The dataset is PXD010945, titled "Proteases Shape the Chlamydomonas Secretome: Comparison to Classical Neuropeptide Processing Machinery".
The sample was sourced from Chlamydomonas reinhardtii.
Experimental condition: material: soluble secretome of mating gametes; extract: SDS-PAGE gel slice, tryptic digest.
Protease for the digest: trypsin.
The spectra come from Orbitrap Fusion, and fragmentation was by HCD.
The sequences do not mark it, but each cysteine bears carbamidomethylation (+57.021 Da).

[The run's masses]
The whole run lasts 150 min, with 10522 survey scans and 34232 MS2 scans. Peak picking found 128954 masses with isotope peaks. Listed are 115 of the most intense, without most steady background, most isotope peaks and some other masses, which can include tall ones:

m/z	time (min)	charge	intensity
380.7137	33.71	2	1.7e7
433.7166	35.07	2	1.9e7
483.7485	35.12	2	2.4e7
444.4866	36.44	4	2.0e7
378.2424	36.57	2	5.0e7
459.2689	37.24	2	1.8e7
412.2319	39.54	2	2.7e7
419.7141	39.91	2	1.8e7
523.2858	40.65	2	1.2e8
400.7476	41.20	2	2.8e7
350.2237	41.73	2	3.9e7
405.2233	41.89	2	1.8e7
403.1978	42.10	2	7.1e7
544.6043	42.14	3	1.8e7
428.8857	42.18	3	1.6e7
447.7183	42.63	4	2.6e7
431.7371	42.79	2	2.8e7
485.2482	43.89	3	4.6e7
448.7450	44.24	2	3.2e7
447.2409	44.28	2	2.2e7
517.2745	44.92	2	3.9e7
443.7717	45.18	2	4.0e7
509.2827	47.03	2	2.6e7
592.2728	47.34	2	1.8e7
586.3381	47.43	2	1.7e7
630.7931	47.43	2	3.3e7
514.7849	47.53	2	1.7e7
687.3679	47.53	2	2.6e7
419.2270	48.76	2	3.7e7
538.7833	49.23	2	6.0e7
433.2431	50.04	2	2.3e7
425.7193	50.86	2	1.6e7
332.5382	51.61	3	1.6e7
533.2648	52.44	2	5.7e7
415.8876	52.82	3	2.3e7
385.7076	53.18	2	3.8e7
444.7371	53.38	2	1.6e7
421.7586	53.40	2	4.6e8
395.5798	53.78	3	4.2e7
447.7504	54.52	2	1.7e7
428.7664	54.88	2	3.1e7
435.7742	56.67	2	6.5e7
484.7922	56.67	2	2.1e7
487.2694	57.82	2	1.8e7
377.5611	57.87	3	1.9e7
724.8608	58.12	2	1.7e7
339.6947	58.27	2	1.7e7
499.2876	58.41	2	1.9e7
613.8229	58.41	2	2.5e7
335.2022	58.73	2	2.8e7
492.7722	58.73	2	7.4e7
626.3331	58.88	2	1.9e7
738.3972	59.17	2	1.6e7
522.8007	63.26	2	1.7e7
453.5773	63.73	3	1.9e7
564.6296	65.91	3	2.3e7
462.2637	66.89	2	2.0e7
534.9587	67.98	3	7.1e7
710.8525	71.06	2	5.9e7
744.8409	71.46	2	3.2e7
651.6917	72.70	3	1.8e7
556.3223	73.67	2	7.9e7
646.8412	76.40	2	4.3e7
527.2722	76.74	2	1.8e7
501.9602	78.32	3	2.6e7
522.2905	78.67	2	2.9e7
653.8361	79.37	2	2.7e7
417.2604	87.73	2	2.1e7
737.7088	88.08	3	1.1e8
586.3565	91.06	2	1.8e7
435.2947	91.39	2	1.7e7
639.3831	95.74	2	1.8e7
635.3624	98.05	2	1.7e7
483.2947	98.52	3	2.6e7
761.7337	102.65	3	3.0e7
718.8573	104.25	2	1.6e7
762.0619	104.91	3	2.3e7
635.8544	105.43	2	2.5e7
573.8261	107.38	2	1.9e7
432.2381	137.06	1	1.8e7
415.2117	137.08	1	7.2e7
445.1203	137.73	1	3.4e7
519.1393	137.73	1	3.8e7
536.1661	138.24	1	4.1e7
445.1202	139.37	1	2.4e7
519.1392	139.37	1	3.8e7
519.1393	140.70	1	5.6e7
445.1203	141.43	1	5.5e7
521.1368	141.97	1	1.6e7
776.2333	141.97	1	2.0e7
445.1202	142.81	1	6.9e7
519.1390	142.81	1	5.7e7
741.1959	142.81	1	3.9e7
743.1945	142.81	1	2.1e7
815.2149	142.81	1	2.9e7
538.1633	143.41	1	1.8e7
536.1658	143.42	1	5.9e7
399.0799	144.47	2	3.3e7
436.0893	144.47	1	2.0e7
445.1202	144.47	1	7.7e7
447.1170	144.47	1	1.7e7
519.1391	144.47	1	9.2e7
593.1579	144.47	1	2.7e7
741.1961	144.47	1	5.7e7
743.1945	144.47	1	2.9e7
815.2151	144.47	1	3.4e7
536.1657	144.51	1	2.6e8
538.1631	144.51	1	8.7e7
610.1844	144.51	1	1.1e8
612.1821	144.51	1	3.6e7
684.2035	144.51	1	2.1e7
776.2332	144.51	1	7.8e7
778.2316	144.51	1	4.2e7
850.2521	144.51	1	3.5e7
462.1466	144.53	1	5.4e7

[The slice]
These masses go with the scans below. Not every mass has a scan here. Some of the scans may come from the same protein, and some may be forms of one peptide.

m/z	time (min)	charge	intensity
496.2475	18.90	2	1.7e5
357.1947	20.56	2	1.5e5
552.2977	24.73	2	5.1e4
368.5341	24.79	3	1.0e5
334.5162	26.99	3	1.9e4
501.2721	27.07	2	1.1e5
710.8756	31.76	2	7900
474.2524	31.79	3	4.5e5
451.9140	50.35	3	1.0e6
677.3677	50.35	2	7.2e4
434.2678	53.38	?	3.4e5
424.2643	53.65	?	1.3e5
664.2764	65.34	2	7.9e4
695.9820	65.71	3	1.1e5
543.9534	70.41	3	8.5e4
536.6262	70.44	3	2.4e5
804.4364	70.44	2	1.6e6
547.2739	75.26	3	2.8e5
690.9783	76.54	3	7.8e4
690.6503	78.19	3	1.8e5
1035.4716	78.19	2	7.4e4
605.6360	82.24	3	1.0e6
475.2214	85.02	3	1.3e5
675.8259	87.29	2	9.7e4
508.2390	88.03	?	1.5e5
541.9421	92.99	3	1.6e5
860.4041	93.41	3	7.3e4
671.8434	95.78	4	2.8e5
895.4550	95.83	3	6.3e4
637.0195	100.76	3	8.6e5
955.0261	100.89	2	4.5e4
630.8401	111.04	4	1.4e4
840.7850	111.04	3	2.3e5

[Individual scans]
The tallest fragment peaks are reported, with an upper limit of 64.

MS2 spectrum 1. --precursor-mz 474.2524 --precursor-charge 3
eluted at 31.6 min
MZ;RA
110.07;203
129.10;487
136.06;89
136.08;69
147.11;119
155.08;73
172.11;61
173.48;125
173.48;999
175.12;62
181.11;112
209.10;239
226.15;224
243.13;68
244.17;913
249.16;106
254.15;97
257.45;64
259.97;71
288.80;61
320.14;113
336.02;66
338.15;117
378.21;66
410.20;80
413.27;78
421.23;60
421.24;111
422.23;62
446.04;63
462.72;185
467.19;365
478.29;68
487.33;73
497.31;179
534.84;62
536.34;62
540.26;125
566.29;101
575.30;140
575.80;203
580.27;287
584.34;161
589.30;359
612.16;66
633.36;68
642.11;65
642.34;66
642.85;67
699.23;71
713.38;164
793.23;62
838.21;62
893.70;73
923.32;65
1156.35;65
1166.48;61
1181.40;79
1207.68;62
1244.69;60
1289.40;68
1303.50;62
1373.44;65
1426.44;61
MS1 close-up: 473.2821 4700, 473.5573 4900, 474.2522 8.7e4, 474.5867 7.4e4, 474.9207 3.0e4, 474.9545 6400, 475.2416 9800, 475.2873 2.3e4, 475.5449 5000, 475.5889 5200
Proposed sequence: HAEELKESPGVPK
Confidence: high, 99%
Ion assignments:
147.11,y1
244.17,y2
497.31,y5
249.16,y5^2+
584.34,y6
713.38,y7
421.24,y8^2+
642.34,y12^2+
209.10,b2
338.15,b3
467.19,b4
580.27,b5
462.72,b8^2+
589.30,b11^2+
129.10,y1-H2O
226.15,y2-H2O
320.14,b3-H2O
410.20,b7-H2O^2+
181.11,a2
155.08,int(PG)
243.13,int(EL)
254.15,int(PGV)
110.07,imm H
642.85,y12^2+ iso1

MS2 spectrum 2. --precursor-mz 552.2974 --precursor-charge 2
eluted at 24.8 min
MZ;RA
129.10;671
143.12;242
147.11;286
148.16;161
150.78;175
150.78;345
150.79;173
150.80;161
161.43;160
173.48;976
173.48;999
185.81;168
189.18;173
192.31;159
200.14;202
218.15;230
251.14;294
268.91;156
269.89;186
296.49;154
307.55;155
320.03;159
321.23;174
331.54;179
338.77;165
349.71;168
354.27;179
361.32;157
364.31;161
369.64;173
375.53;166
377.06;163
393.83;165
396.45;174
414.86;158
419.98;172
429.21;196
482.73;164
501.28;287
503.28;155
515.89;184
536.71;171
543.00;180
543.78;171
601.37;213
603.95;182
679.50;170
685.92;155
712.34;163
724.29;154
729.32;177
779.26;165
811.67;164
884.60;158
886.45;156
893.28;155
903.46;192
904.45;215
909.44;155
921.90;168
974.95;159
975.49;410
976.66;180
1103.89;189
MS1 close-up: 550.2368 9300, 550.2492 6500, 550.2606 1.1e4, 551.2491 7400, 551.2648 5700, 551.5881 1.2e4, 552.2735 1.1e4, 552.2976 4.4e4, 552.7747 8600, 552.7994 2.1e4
Proposed sequence: KAMGDAAVAAAK
Confidence: fairly high, 90%
Ion assignments:
147.11,y1
218.15,y2
601.37,y7
904.45,y10
975.49,y11
200.14,b2
886.45,b10
129.10,y1-H2O
543.78,prec-NH3^2+

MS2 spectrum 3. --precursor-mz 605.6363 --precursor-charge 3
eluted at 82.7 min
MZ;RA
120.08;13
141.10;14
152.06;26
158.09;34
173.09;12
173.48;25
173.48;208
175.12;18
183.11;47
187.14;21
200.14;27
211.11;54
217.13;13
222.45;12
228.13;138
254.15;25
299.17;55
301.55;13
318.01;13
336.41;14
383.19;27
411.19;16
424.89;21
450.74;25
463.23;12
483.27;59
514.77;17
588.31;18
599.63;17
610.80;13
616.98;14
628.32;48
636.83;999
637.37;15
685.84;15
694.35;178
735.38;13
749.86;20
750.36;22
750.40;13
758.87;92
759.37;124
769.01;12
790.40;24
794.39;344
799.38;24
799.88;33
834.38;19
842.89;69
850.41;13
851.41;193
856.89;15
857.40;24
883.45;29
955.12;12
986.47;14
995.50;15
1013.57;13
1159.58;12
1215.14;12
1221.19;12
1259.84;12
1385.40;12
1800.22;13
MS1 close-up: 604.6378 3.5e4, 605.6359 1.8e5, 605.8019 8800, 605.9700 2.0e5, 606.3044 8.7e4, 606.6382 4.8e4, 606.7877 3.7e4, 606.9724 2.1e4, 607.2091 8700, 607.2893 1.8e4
Proposed sequence: INAEDPFQNFRPGPGR
Confidence: high, 99%
Ion assignments:
175.12,y1
483.27,y5
450.74,y8^2+
514.77,y9^2+
588.31,y10^2+
636.83,y11^2+
694.35,y12^2+
758.87,y13^2+
794.39,y14^2+
851.41,y15^2+
228.13,b2
299.17,b3
158.09,y1-NH3
883.45,y8-NH3
628.32,y11-NH3^2+
749.86,y13-H2O^2+
842.89,y15-NH3^2+
211.11,b2-NH3
411.19,b4-NH3
200.14,a2
599.63,prec-H2O^3+
790.40,int(PFQNFR)
120.08,imm F
750.36,y13-H2O^2+ iso1
759.37,y13^2+ iso1

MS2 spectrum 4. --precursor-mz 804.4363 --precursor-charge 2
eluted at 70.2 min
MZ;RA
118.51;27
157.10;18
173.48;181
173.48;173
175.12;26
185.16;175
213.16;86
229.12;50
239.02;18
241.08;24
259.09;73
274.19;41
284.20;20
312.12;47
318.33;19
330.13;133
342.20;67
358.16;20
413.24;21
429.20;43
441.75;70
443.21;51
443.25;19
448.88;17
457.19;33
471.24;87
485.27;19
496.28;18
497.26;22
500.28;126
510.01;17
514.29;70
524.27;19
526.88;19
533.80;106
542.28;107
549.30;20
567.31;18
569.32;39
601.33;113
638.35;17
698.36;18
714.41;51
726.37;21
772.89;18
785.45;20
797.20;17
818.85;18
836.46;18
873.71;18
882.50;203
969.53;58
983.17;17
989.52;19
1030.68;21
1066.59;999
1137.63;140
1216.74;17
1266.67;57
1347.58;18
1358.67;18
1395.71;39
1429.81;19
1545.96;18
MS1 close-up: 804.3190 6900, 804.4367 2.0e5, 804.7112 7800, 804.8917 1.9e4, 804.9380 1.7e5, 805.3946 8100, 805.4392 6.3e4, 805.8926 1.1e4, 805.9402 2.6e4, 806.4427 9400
Proposed sequence: LVEEAPSPALTPEVR
Confidence: high, 99%
Ion assignments:
175.12,y1
274.19,y2
500.28,y4
601.33,y5
714.41,y6
785.45,y7
882.50,y8
441.75,y8^2+
969.53,y9
485.27,y9^2+
1066.59,y10
533.80,y10^2+
1137.63,y11
569.32,y11^2+
1266.67,y12
1395.71,y13
698.36,y13^2+
213.16,b2
342.20,b3
471.24,b4
542.28,b5
726.37,b7
524.27,b5-H2O
989.52,b10-H2O
185.16,a2
443.25,a4
514.29,a5
229.12,int(VE)
241.08,int(EE-H2O)
259.09,int(EE)
312.12,int(EEA-H2O)
330.13,int(EEA)
358.16,int(VEE)
429.20,int(VEEA)
567.31,int(PSPALT)

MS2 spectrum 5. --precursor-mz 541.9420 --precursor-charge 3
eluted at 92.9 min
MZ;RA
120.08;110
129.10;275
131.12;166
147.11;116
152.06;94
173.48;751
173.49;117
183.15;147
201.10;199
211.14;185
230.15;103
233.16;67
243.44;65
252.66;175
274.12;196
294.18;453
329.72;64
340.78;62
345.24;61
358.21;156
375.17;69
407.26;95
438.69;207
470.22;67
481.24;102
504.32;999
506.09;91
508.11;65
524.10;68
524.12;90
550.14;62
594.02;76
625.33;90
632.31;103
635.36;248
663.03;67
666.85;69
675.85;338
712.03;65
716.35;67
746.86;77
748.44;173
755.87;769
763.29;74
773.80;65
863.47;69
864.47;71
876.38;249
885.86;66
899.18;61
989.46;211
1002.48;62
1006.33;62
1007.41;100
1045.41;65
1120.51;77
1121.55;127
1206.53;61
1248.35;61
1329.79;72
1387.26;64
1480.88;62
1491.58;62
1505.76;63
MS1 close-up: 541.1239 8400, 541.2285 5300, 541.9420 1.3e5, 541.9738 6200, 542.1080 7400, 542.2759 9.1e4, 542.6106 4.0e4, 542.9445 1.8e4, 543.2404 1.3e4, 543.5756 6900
Proposed sequence: LCTKEEDLMPLFK
Confidence: high, 99%
Ion assignments:
147.11,y1
294.18,y2
407.26,y3
504.32,y4
252.66,y4^2+
635.36,y5
748.44,y6
863.47,y7
1121.55,y9
625.33,y10^2+
675.85,y11^2+
755.87,y12^2+
274.12,b2
375.17,b3
632.31,b5
876.38,b7
438.69,b7^2+
989.46,b8
1120.51,b9
129.10,y1-H2O
666.85,y11-H2O^2+
746.86,y12-H2O^2+
183.15,int(PL-CO)
211.14,int(PL)
230.15,int(TK)
358.21,int(PLF)
120.08,imm F
864.47,y7 iso1

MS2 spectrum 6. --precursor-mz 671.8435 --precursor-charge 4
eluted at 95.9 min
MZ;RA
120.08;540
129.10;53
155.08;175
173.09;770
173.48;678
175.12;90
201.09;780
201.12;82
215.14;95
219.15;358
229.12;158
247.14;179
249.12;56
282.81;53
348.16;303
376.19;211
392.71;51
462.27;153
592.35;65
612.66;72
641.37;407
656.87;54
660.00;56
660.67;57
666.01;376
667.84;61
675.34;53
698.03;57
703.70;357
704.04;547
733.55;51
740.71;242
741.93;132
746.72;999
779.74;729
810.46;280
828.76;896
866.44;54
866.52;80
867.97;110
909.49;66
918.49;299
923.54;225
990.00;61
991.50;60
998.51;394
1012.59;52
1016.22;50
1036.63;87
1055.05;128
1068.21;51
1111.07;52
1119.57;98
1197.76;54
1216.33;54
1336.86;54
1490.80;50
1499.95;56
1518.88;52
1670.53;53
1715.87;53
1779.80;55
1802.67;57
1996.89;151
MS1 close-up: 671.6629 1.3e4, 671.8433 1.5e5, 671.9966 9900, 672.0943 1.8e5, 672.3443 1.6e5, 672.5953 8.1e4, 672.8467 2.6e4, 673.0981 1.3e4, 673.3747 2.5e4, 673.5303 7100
Proposed sequence: AEFVEICTDHGLEFIGPKPQQIR
Confidence: high, 99%
Ion assignments:
175.12,y1
641.37,y5
866.52,y7
923.54,y8
462.27,y8^2+
1036.63,y9
592.35,y10^2+
656.87,y11^2+
741.93,y13^2+
810.46,y14^2+
867.97,y15^2+
918.49,y16^2+
612.66,y16^3+
998.51,y17^2+
666.01,y17^3+
1055.05,y18^2+
703.70,y18^3+
1119.57,y19^2+
746.72,y19^3+
779.74,y20^3+
828.76,y21^3+
201.09,b2
348.16,b3
909.49,y16-H2O^2+
990.00,y17-NH3^2+
1111.07,y19-NH3^2+
173.09,a2
155.08,int(GP)
201.12,int(VE-CO)
219.15,int(FV-CO)
229.12,int(VE)
247.14,int(FV)
376.19,int(EFV)
120.08,imm F
704.04,y18^3+ iso1

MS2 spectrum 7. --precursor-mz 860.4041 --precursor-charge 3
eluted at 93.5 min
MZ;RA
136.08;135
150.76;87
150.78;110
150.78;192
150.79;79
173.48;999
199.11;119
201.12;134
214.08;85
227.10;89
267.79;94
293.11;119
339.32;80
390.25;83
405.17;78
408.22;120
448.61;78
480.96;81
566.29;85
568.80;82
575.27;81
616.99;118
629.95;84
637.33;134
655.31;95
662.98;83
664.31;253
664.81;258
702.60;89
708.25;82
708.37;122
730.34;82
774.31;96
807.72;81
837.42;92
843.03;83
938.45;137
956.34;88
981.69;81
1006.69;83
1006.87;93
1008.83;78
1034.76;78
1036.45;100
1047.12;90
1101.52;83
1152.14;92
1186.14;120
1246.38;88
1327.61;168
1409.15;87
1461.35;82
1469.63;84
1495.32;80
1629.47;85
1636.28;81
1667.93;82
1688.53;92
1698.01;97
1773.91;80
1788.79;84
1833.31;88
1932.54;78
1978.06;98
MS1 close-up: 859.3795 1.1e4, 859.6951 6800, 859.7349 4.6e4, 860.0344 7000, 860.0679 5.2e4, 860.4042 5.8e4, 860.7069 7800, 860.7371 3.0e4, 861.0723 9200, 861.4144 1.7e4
Proposed sequence: unidentified
Part of the spectrum fits: EVYEGEVTELTPEYTEAAGTGFGK/3 at m/z 859.74, with y4 408.22, y6 566.29, y7 637.33, y8 708.37, y10 938.45, b9 1036.45, y11 1101.52, y13 1327.61

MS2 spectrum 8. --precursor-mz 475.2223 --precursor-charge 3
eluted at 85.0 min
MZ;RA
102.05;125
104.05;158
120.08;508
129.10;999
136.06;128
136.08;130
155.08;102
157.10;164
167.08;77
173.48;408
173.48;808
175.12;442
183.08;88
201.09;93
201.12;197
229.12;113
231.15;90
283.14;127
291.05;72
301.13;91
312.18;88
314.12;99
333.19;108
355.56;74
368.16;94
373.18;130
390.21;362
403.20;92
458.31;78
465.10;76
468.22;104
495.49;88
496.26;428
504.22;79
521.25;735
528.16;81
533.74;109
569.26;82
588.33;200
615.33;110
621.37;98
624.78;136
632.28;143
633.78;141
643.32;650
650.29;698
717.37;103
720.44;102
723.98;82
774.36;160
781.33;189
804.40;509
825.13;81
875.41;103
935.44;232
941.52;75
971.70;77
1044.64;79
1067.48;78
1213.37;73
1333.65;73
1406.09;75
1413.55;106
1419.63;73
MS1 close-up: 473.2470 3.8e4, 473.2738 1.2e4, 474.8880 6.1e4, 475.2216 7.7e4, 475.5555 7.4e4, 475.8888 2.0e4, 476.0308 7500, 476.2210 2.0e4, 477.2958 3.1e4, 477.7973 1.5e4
Proposed sequence: KGFYFMEMNTR
Confidence: high, 99%
Ion assignments:
175.12,y1
390.21,y3
521.25,y4
650.29,y5
781.33,y6
333.19,b3
496.26,b4
643.32,b5
774.36,b6
373.18,y3-NH3
504.22,y4-NH3
632.28,y5-H2O
615.33,a5
368.16,int(GFY)
102.05,imm E
104.05,imm M
120.08,imm F
136.08,imm Y
Probably mixed in: GVEAMMSEIYHR/3 at m/z 474.89, with b2 157.10, y2 312.18, y4 588.33, y5 717.37, y6 804.40, y7 935.44

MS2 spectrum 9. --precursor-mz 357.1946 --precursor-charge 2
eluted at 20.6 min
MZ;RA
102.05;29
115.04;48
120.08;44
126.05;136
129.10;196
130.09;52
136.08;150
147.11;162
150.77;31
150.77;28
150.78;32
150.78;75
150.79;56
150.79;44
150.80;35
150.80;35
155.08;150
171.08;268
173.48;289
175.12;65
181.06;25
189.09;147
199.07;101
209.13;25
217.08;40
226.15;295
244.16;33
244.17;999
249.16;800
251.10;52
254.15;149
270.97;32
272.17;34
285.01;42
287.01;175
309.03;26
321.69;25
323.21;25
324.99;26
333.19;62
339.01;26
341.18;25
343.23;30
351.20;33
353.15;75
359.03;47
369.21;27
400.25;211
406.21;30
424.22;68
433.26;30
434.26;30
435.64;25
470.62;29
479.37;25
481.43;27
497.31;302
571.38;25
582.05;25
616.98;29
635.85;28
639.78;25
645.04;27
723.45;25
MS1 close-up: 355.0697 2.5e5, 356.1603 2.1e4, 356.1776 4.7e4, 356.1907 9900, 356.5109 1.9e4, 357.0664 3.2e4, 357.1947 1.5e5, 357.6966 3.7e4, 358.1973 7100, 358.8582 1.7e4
Compared with scan 1, this peptide measures about 707.36 Da lighter. The peaks in common include scan 1's y1, y2, y5 and y5^2+.
Proposed sequence: ESPGVPK
Confidence: high, 98%
Ion assignments:
147.11,y1
244.17,y2
343.23,y3
400.25,y4
497.31,y5
249.16,y5^2+
217.08,b2
129.10,y1-H2O
130.09,y1-NH3
226.15,y2-H2O
199.07,b2-H2O
353.15,b4-H2O
102.05,a1
189.09,a2
155.08,int(PG)
254.15,int(PGV)
341.18,int(SPGV)
351.20,int(PGVP)

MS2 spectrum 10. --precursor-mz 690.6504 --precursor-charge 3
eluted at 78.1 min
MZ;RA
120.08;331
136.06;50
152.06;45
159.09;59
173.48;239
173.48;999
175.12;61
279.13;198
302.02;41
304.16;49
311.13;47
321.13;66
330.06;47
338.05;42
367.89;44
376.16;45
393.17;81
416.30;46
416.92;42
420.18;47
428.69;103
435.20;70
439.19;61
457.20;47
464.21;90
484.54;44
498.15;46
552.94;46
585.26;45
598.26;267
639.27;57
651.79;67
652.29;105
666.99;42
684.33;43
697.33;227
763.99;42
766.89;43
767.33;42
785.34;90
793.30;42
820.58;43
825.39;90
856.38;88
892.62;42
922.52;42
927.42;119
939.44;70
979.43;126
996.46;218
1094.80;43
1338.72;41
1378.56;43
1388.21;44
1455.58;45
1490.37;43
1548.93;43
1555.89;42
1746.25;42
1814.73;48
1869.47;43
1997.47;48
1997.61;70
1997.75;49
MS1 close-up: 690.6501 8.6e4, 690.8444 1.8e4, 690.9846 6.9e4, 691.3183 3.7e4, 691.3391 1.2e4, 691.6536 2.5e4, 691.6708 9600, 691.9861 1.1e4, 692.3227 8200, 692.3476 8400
Proposed sequence: QAQQEAEAAFGNGAVYMER
Confidence: high, 99%
Ion assignments:
175.12,y1
304.16,y2
435.20,y3
598.26,y4
697.33,y5
825.39,y7
939.44,y8
996.46,y9
585.26,b5
785.34,b7
856.38,b8
927.42,b9
979.43,y9-NH3
311.13,b3-NH3
439.19,b4-NH3
639.27,b6-NH3
767.33,b7-H2O
376.16,int(FGNG)
457.20,int(AQQE)
120.08,imm F

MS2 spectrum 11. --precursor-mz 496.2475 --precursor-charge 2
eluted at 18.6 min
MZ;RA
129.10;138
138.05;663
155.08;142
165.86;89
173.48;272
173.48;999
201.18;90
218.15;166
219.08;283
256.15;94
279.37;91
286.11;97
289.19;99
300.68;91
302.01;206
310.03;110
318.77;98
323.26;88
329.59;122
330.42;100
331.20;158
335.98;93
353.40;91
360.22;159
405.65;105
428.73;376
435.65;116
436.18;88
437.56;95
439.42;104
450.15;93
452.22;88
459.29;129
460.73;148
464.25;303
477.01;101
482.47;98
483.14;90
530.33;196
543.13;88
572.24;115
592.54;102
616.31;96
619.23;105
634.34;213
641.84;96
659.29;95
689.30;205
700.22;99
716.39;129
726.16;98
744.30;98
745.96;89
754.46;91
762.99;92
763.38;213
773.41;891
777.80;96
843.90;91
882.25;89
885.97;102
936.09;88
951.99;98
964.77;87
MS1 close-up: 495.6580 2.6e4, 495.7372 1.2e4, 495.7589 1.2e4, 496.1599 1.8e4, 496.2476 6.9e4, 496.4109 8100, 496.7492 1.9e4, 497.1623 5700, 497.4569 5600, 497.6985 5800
Proposed sequence: AM[Oxidation]GDAAVAAAK
Confidence: high, 99%
Ion assignments:
218.15,y2
289.19,y3
360.22,y4
459.29,y5
530.33,y6
716.39,y8
773.41,y9
460.73,y10^2+
219.08,b2
129.10,y1-H2O
428.73,y10-CH4SO^2+
452.22,y10-NH3^2+
155.08,b2-CH4SO
464.25,prec-CH4SO^2+

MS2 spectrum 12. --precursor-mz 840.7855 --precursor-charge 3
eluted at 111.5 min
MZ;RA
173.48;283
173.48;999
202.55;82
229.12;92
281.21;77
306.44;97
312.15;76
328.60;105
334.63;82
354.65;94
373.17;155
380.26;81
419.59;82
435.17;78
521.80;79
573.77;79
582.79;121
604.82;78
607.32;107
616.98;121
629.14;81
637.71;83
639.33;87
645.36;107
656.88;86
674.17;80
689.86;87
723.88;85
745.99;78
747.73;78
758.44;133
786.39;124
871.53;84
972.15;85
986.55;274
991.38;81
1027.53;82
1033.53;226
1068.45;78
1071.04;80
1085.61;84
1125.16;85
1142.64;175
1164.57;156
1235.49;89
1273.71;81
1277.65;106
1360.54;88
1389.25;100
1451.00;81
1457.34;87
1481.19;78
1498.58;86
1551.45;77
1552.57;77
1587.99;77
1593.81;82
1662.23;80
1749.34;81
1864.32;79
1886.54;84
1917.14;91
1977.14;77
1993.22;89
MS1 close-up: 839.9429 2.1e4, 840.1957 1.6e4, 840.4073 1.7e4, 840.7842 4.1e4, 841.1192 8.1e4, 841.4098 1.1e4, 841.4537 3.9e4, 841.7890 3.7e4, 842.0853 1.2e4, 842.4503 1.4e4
Proposed sequence: IQVEHPVTEMITGVDLIQEQIK
Confidence: fairly high, 90%
Ion assignments:
645.36,y5
758.44,y6
871.53,y7
986.55,y8
1085.61,y9
1142.64,y10
607.32,b5
1033.53,b9
1164.57,b10
582.79,b10^2+
1277.65,b11
639.33,b11^2+
689.86,b12^2+
373.17,int(TGVD)

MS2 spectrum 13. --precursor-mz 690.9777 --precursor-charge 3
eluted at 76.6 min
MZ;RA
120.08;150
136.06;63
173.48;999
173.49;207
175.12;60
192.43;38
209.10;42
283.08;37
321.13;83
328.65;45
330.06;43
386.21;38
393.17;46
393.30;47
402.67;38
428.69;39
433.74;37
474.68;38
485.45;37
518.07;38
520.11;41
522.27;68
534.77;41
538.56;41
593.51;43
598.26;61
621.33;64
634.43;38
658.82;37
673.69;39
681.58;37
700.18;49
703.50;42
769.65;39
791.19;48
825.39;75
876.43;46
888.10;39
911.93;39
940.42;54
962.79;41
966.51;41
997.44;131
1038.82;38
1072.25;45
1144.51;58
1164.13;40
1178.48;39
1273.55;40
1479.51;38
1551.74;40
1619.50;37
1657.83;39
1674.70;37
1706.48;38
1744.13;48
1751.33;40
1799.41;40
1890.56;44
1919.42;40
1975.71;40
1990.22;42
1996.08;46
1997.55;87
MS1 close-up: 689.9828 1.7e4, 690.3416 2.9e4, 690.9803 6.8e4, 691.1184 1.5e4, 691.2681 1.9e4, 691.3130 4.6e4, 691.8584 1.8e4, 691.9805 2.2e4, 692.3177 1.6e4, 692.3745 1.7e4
Against scan 10, the neutral mass is about 0.98 Da heavier. Shared peaks include that scan's y1, y4 and y7. Shifted by that mass: scan 10's y8 to 940.42, y9 to 997.44.
Proposed sequence: QAQQEAEAAFGN[Deamidated]GAVYMER
Confidence: fairly high, 90%
Ion assignments:
175.12,y1
598.26,y4
825.39,y7
940.42,y8
997.44,y9
1144.51,y10
120.08,imm F

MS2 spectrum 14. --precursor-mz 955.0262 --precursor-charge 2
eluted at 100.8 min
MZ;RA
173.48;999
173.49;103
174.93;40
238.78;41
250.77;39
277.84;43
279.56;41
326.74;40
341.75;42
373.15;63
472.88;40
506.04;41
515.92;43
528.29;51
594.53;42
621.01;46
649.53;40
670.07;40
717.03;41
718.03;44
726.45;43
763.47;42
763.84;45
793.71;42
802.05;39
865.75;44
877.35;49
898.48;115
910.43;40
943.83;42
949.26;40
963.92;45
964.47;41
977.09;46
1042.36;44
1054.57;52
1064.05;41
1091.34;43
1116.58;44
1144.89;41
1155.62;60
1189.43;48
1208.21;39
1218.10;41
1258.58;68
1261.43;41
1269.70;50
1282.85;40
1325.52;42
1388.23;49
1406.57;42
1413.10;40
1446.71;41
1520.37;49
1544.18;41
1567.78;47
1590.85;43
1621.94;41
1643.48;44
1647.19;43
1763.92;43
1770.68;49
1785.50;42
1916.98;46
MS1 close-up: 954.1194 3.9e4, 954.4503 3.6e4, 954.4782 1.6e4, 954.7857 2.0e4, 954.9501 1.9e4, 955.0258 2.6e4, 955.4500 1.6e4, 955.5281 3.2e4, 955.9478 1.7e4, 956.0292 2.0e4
Proposed sequence: ALDELVITGVPTTAPFHK
Confidence: low, 60%
Ion assignments:
528.29,y4
898.48,y8
1054.57,y10
1155.62,y11

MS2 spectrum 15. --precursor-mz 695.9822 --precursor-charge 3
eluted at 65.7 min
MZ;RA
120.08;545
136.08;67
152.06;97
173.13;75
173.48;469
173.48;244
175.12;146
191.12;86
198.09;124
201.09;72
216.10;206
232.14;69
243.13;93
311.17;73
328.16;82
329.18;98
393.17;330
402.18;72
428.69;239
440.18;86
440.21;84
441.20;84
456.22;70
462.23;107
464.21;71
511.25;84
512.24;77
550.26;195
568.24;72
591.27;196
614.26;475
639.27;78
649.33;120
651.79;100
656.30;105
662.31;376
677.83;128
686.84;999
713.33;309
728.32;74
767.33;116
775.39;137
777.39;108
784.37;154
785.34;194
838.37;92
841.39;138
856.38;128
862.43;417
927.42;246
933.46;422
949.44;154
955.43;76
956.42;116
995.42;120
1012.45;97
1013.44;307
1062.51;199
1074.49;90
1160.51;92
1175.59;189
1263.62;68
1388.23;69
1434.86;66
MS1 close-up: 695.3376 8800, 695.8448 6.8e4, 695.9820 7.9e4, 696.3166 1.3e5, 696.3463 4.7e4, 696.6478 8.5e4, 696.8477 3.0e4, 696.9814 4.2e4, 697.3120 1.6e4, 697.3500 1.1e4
Against scan 10, the neutral mass is about 16.00 Da heavier. Shared peaks include that scan's b7, b8, b9 and y1. Moved by the same mass: scan 10's y4 to 614.26, y5 to 713.33, y7 to 841.39, y8 to 955.43, y9 to 1012.45.
Proposed sequence: QAQQEAEAAFGNGAVYM[Oxidation]ER
Confidence: high, 99%
Ion assignments:
175.12,y1
614.26,y4
713.33,y5
784.37,y6
841.39,y7
955.43,y8
1012.45,y9
328.16,b3
456.22,b4
656.30,b6
785.34,b7
856.38,b8
927.42,b9
1074.49,b10
550.26,y4-CH4SO
649.33,y5-CH4SO
777.39,y7-CH4SO
995.42,y9-NH3
568.24,b5-NH3
639.27,b6-NH3
767.33,b7-H2O
838.37,b8-H2O
120.08,imm F
136.08,imm Y
Probably mixed in: QSLEASLAETEGR/2 at m/z 695.84, with b2 216.10, y2 232.14, b3 329.18, y4 462.23, y5 591.27, y6 662.31, y7 775.39, y8 862.43, y9 933.46, y10 1062.51, y11 1175.59

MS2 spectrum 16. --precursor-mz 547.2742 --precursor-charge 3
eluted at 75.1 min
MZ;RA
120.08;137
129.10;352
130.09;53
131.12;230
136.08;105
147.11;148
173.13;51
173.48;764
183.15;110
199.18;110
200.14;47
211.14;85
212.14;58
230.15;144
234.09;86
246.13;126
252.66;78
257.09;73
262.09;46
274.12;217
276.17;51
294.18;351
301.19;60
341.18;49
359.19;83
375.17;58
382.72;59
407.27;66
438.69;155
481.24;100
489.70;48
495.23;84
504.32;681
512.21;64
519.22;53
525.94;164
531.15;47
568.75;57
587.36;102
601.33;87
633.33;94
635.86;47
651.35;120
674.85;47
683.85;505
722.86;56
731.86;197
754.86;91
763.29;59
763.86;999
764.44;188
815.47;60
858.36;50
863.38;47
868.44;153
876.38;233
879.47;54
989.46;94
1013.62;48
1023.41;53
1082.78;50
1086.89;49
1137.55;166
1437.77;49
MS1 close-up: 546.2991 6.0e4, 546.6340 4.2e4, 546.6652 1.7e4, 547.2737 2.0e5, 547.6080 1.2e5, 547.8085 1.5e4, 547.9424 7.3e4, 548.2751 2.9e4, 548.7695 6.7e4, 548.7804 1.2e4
Compared with scan 5, this peptide measures about 16.00 Da heavier. Shared peaks include scan 5's b7, b7^2+, b8, y1, y2, y3, y4 and y4^2+. Shifted by that mass, divided by the ion's charge: that scan's y5 to 651.35, y6 to 764.44, y7 to 879.47, y9 to 1137.55, y10^2+ to 633.33.
Proposed sequence: LCTKEEDLM[Oxidation]PLFK
Confidence: high, 99%
Ion assignments:
147.11,y1
294.18,y2
407.27,y3
504.32,y4
252.66,y4^2+
651.35,y5
764.44,y6
382.72,y6^2+
879.47,y7
1137.55,y9
633.33,y10^2+
683.85,y11^2+
763.86,y12^2+
274.12,b2
375.17,b3
876.38,b7
438.69,b7^2+
989.46,b8
495.23,b8^2+
568.75,b9^2+
129.10,y1-H2O
130.09,y1-NH3
276.17,y2-H2O
587.36,y5-CH4SO
815.47,y7-CH4SO
601.33,y10-CH4SO^2+
674.85,y11-H2O^2+
731.86,y12-CH4SO^2+
754.86,y12-H2O^2+
858.36,b7-H2O
246.13,a2
525.94,prec-CH4SO^3+
183.15,int(PL-CO)
211.14,int(PL)
212.14,int(TK-H2O)
230.15,int(TK)
234.09,int(CT-CO)
262.09,int(CT)
341.18,int(TKE-H2O)
359.19,int(TKE)
519.22,int(CTKE)
120.08,imm F

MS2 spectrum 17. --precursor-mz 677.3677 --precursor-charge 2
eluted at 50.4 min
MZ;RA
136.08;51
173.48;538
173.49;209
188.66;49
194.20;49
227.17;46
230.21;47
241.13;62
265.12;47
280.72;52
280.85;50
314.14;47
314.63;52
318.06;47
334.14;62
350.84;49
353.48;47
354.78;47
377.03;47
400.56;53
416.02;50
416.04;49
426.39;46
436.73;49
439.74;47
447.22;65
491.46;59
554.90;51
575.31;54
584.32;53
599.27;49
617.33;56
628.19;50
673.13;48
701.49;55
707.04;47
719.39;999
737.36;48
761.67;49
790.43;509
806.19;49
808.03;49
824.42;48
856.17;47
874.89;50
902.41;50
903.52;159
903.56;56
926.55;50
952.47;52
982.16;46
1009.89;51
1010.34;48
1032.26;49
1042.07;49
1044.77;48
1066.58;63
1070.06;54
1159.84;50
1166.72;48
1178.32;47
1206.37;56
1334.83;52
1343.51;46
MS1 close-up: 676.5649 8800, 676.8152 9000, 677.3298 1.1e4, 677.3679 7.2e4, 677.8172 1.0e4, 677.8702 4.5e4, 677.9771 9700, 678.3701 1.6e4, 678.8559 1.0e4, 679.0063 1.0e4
Proposed sequence: VSTYLAPGGPHVR
Confidence: fairly high, 90%
Ion assignments:
719.39,y7
790.43,y8
903.52,y9
1066.58,y10
584.32,y11^2+
575.31,y11-H2O^2+
617.33,b6-H2O
136.08,imm Y

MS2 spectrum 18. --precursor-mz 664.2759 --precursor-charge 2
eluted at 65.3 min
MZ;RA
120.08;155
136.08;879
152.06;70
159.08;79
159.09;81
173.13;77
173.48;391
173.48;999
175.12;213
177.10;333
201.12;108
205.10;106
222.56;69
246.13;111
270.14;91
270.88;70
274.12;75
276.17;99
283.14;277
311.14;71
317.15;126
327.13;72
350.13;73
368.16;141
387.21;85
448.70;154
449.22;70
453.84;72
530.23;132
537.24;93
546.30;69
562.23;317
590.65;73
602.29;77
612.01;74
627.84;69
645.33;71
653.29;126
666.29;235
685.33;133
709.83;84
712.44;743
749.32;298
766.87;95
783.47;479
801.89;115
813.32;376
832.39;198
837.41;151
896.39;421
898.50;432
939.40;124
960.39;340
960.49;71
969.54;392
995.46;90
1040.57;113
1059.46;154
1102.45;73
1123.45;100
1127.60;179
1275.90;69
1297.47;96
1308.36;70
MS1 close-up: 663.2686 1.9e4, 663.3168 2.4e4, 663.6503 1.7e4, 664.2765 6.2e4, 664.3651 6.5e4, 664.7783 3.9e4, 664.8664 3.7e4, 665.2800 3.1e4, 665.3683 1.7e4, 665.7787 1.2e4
Proposed sequence: GFYFM[Oxidation]EM[Oxidation]NTR
Confidence: high, 99%
Ion assignments:
175.12,y1
276.17,y2
537.24,y4
666.29,y5
813.32,y6
960.39,y7
1123.45,y8
562.23,y8^2+
205.10,b2
368.16,b3
602.29,y5-CH4SO
749.32,y6-CH4SO
896.39,y7-CH4SO
1059.46,y8-CH4SO
530.23,y8-CH4SO^2+
177.10,a2
120.08,imm F
136.08,imm Y
Probably mixed in: LSSAADAPEIVVR/2 at m/z 664.37, with b2 201.12, y6 712.44, y7 783.47, y8 898.50, y9 969.54, y10 1040.57, y11 1127.60

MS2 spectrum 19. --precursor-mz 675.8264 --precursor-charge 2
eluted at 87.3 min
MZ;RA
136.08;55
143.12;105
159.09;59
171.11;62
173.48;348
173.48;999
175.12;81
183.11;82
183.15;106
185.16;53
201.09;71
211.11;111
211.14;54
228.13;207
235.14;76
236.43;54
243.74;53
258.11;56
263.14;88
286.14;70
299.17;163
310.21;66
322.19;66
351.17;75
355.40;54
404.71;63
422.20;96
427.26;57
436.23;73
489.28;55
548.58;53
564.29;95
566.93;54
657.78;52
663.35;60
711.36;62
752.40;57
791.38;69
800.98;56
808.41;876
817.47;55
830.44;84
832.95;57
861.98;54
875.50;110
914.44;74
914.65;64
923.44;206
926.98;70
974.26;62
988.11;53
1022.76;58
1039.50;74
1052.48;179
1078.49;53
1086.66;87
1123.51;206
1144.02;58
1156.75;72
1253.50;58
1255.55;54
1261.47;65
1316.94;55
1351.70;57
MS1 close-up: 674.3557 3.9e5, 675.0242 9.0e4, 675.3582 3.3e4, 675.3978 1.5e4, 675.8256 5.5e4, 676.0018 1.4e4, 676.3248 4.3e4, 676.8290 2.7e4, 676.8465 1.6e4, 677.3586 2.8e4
Compared with scan 3, the neutral mass is about 464.25 Da lighter. Recurring here: scan 3's b2, b3 and y1. Shifted by that mass, divided by the ion's charge: that scan's y11^2+ to 404.71 (y6^2+ here).
Proposed sequence: INAEDPFQNFR
Confidence: high, 99%
Ion assignments:
175.12,y1
322.19,y2
436.23,y3
564.29,y4
711.36,y5
808.41,y6
404.71,y6^2+
923.44,y7
1052.48,y8
1123.51,y9
228.13,b2
299.17,b3
791.38,y6-NH3
211.11,b2-NH3

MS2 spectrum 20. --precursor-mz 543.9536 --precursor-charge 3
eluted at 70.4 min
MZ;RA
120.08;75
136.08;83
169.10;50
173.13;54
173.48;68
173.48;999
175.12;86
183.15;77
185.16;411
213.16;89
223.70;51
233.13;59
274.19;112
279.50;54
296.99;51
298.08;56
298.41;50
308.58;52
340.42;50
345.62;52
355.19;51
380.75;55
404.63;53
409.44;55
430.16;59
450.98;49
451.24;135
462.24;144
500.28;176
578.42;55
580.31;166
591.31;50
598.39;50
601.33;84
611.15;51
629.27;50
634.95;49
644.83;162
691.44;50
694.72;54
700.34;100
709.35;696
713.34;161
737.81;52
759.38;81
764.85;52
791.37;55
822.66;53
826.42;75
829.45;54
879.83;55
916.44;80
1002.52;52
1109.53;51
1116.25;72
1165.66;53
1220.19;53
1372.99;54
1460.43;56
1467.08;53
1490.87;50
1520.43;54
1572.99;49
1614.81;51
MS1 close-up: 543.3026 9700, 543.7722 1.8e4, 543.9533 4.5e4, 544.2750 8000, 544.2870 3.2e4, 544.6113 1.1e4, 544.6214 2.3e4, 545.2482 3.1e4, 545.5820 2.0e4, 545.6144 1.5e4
Against scan 4, the neutral mass is about 21.98 Da heavier. Recurring here: scan 4's b2, y1, y2, y4 and y5. Shifted by that mass, divided by the ion's charge: scan 4's y13^2+ to 709.35.
Proposed sequence: LVEEAPSPALTPEVR, carrying a sodium ion in place of a proton (+21.982 Da) at an undetermined site
Confidence: fairly high, 90%
Ion assignments:
175.12,y1
274.19,y2
500.28,y4
601.33,y5
644.83,y12^2+
709.35,y13^2+
213.16,b2
916.44,b9
700.34,y13-H2O^2+
185.16,a2

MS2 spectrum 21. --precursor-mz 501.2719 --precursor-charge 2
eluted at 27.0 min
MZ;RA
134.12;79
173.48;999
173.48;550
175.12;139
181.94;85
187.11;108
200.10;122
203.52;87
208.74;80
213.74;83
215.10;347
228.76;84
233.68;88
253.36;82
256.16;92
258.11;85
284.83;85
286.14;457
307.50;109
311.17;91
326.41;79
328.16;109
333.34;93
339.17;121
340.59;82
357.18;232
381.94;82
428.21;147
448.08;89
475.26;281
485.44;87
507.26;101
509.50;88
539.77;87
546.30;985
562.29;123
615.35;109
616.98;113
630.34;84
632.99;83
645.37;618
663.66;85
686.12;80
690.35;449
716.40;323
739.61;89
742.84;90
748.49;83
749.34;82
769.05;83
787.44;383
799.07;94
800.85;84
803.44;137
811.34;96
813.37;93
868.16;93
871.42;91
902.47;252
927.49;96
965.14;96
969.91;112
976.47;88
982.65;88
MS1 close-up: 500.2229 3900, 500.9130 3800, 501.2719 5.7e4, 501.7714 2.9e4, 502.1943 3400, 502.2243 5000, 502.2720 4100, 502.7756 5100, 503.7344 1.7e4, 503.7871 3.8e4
Proposed sequence: VDAAVATAQR
Confidence: high, 99%
Ion assignments:
175.12,y1
475.26,y4
546.30,y5
645.37,y6
716.40,y7
787.44,y8
902.47,y9
215.10,b2
286.14,b3
357.18,b4
339.17,b4-H2O
187.11,a2
258.11,int(DAA)
Probably mixed in: GAALGAAAGTSR/2 at m/z 501.77, with b3 200.10, y6 562.29, y8 690.35, y9 803.44

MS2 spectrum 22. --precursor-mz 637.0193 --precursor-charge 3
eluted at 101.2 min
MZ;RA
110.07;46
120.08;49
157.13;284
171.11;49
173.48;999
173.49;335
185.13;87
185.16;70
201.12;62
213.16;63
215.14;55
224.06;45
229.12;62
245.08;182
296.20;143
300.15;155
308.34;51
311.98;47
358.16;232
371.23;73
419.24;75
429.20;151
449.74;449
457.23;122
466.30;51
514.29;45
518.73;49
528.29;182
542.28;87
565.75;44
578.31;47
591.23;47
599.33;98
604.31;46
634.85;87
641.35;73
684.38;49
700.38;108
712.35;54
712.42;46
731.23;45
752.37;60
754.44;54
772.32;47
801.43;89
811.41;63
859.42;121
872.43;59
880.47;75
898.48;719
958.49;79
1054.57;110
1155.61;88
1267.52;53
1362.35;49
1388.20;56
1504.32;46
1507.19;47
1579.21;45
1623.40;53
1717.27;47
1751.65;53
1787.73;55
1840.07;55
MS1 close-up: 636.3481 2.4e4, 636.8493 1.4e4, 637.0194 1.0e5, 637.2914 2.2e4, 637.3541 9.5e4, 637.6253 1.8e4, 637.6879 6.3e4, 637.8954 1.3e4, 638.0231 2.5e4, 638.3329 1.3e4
Proposed sequence: ALDELVITGVPTTAPFHK
Confidence: high, 99%
Ion assignments:
528.29,y4
599.33,y5
700.38,y6
801.43,y7
898.48,y8
449.74,y8^2+
1054.57,y10
1155.61,y11
578.31,y11^2+
634.85,y12^2+
684.38,y13^2+
185.13,b2
300.15,b3
429.20,b4
542.28,b5
641.35,b6
754.44,b7
880.47,y8-H2O
157.13,a2
514.29,a5
185.16,int(LV-CO)
201.12,int(LD-CO)
213.16,int(LV)
215.14,int(IT)
229.12,int(LD)
245.08,int(DE)
358.16,int(LDE)
371.23,int(VITG)
457.23,int(DELV)
110.07,imm H
120.08,imm F

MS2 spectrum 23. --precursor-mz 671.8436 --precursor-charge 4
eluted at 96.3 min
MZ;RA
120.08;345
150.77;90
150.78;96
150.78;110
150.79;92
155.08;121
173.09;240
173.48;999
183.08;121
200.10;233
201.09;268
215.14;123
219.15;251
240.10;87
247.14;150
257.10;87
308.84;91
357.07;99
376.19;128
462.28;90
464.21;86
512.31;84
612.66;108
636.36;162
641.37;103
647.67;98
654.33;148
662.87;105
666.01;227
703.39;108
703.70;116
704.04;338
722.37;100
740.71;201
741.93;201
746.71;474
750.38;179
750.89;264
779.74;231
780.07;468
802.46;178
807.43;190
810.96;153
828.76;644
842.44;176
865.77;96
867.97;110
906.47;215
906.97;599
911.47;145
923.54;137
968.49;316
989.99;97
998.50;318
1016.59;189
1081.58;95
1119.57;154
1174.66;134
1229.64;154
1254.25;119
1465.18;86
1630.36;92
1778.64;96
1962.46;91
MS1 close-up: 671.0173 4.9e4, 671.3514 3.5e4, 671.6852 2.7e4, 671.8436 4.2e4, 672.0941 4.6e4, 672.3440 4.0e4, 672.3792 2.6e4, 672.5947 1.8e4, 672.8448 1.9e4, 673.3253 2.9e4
The same precursor as scan 6 and at about the same time. The peaks in common include scan 6's y16^3+, y17^2+, y17^3+, y18^3+, y19^2+, y19^3+, y20^3+ and y21^3+.
Proposed sequence: AEFVEICTDHGLEFIGPKPQQIR
Confidence: fairly high, 90%
Ion assignments:
641.37,y5
923.54,y8
462.28,y8^2+
741.93,y13^2+
867.97,y15^2+
612.66,y16^3+
998.50,y17^2+
666.01,y17^3+
703.70,y18^3+
1119.57,y19^2+
746.71,y19^3+
779.74,y20^3+
828.76,y21^3+
201.09,b2
989.99,y17-NH3^2+
183.08,b2-H2O
173.09,a2
376.19,int(EFV)
120.08,imm F
780.07,y20^3+ iso1
Probably mixed in: AQGAAIGDVFLGSAVINHDR/3 at m/z 671.02, with b2 200.10, y5 654.33, y8 911.47, y9 968.49, y10 1081.58

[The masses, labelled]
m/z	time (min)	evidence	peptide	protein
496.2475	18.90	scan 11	AM[Oxidation]GDAAVAAAK	Biotin carboxylase (A0A2K3DGE7)
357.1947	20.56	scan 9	ESPGVPK	Biotin carboxylase (A0A2K3DGE7)
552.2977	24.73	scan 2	KAMGDAAVAAAK	Biotin carboxylase (A0A2K3DGE7)
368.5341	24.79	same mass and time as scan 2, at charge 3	KAMGDAAVAAAK	Biotin carboxylase (A0A2K3DGE7)
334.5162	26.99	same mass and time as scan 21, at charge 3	VDAAVATAQR	Fe/B12 periplasmic-binding domain-containing protein (A0A2K3DP07)
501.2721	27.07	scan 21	VDAAVATAQR	Fe/B12 periplasmic-binding domain-containing protein (A0A2K3DP07)
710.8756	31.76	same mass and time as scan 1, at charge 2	HAEELKESPGVPK	Biotin carboxylase (A0A2K3DGE7)
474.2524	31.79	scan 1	HAEELKESPGVPK	Biotin carboxylase (A0A2K3DGE7)
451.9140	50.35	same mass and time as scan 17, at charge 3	VSTYLAPGGPHVR	Biotin carboxylase (A0A2K3DGE7)
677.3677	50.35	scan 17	VSTYLAPGGPHVR	Biotin carboxylase (A0A2K3DGE7)
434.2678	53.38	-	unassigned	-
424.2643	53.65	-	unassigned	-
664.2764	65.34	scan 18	GFYFM[Oxidation]EM[Oxidation]NTR	Biotin carboxylase (A0A2K3DGE7)
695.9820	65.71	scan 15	QAQQEAEAAFGNGAVYM[Oxidation]ER	Biotin carboxylase (A0A2K3DGE7)
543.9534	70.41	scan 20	LVEEAPSPALTPEVR + a sodium ion in place of a proton (+21.982 Da) (site open)	Biotin carboxylase (A0A2K3DGE7)
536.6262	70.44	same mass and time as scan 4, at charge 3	LVEEAPSPALTPEVR	Biotin carboxylase (A0A2K3DGE7)
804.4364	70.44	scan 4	LVEEAPSPALTPEVR	Biotin carboxylase (A0A2K3DGE7)
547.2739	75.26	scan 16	LCTKEEDLM[Oxidation]PLFK	Biotin carboxylase (A0A2K3DGE7)
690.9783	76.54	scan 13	QAQQEAEAAFGN[Deamidated]GAVYMER	Biotin carboxylase (A0A2K3DGE7)
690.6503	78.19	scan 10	QAQQEAEAAFGNGAVYMER	Biotin carboxylase (A0A2K3DGE7)
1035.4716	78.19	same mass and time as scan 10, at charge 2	QAQQEAEAAFGNGAVYMER	Biotin carboxylase (A0A2K3DGE7)
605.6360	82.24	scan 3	INAEDPFQNFRPGPGR	Biotin carboxylase (A0A2K3DGE7)
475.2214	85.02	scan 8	KGFYFMEMNTR	Biotin carboxylase (A0A2K3DGE7)
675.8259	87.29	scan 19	INAEDPFQNFR	Biotin carboxylase (A0A2K3DGE7)
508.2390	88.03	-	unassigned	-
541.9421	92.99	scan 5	LCTKEEDLMPLFK	Biotin carboxylase (A0A2K3DGE7)
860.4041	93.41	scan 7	unassigned	-
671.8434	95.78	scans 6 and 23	AEFVEICTDHGLEFIGPKPQQIR	Biotin carboxylase (A0A2K3DGE7)
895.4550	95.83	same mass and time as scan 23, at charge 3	AEFVEICTDHGLEFIGPKPQQIR	Biotin carboxylase (A0A2K3DGE7)
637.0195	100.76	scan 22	ALDELVITGVPTTAPFHK	Biotin carboxylase (A0A2K3DGE7)
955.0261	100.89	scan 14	ALDELVITGVPTTAPFHK (uncertain)	Biotin carboxylase (A0A2K3DGE7), if the peptide is right
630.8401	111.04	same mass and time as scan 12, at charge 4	IQVEHPVTEMITGVDLIQEQIK	Biotin carboxylase (A0A2K3DGE7)
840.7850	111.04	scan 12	IQVEHPVTEMITGVDLIQEQIK	Biotin carboxylase (A0A2K3DGE7)

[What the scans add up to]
- Scans 1, 2, 3, 4, 5, 6, 8, 9, 10, 11, 12, 13, 15, 16, 17, 18, 19, 20, 22 and 23: 15 peptides of Biotin carboxylase (CHLRE_08g359350v5, A0A2K3DGE7). These scans cover residues 131-153, 212-243, 280-306, 323-355, 380-408, 447-464 and 485-497 of its 515 residues. Scan 14 may belong here too.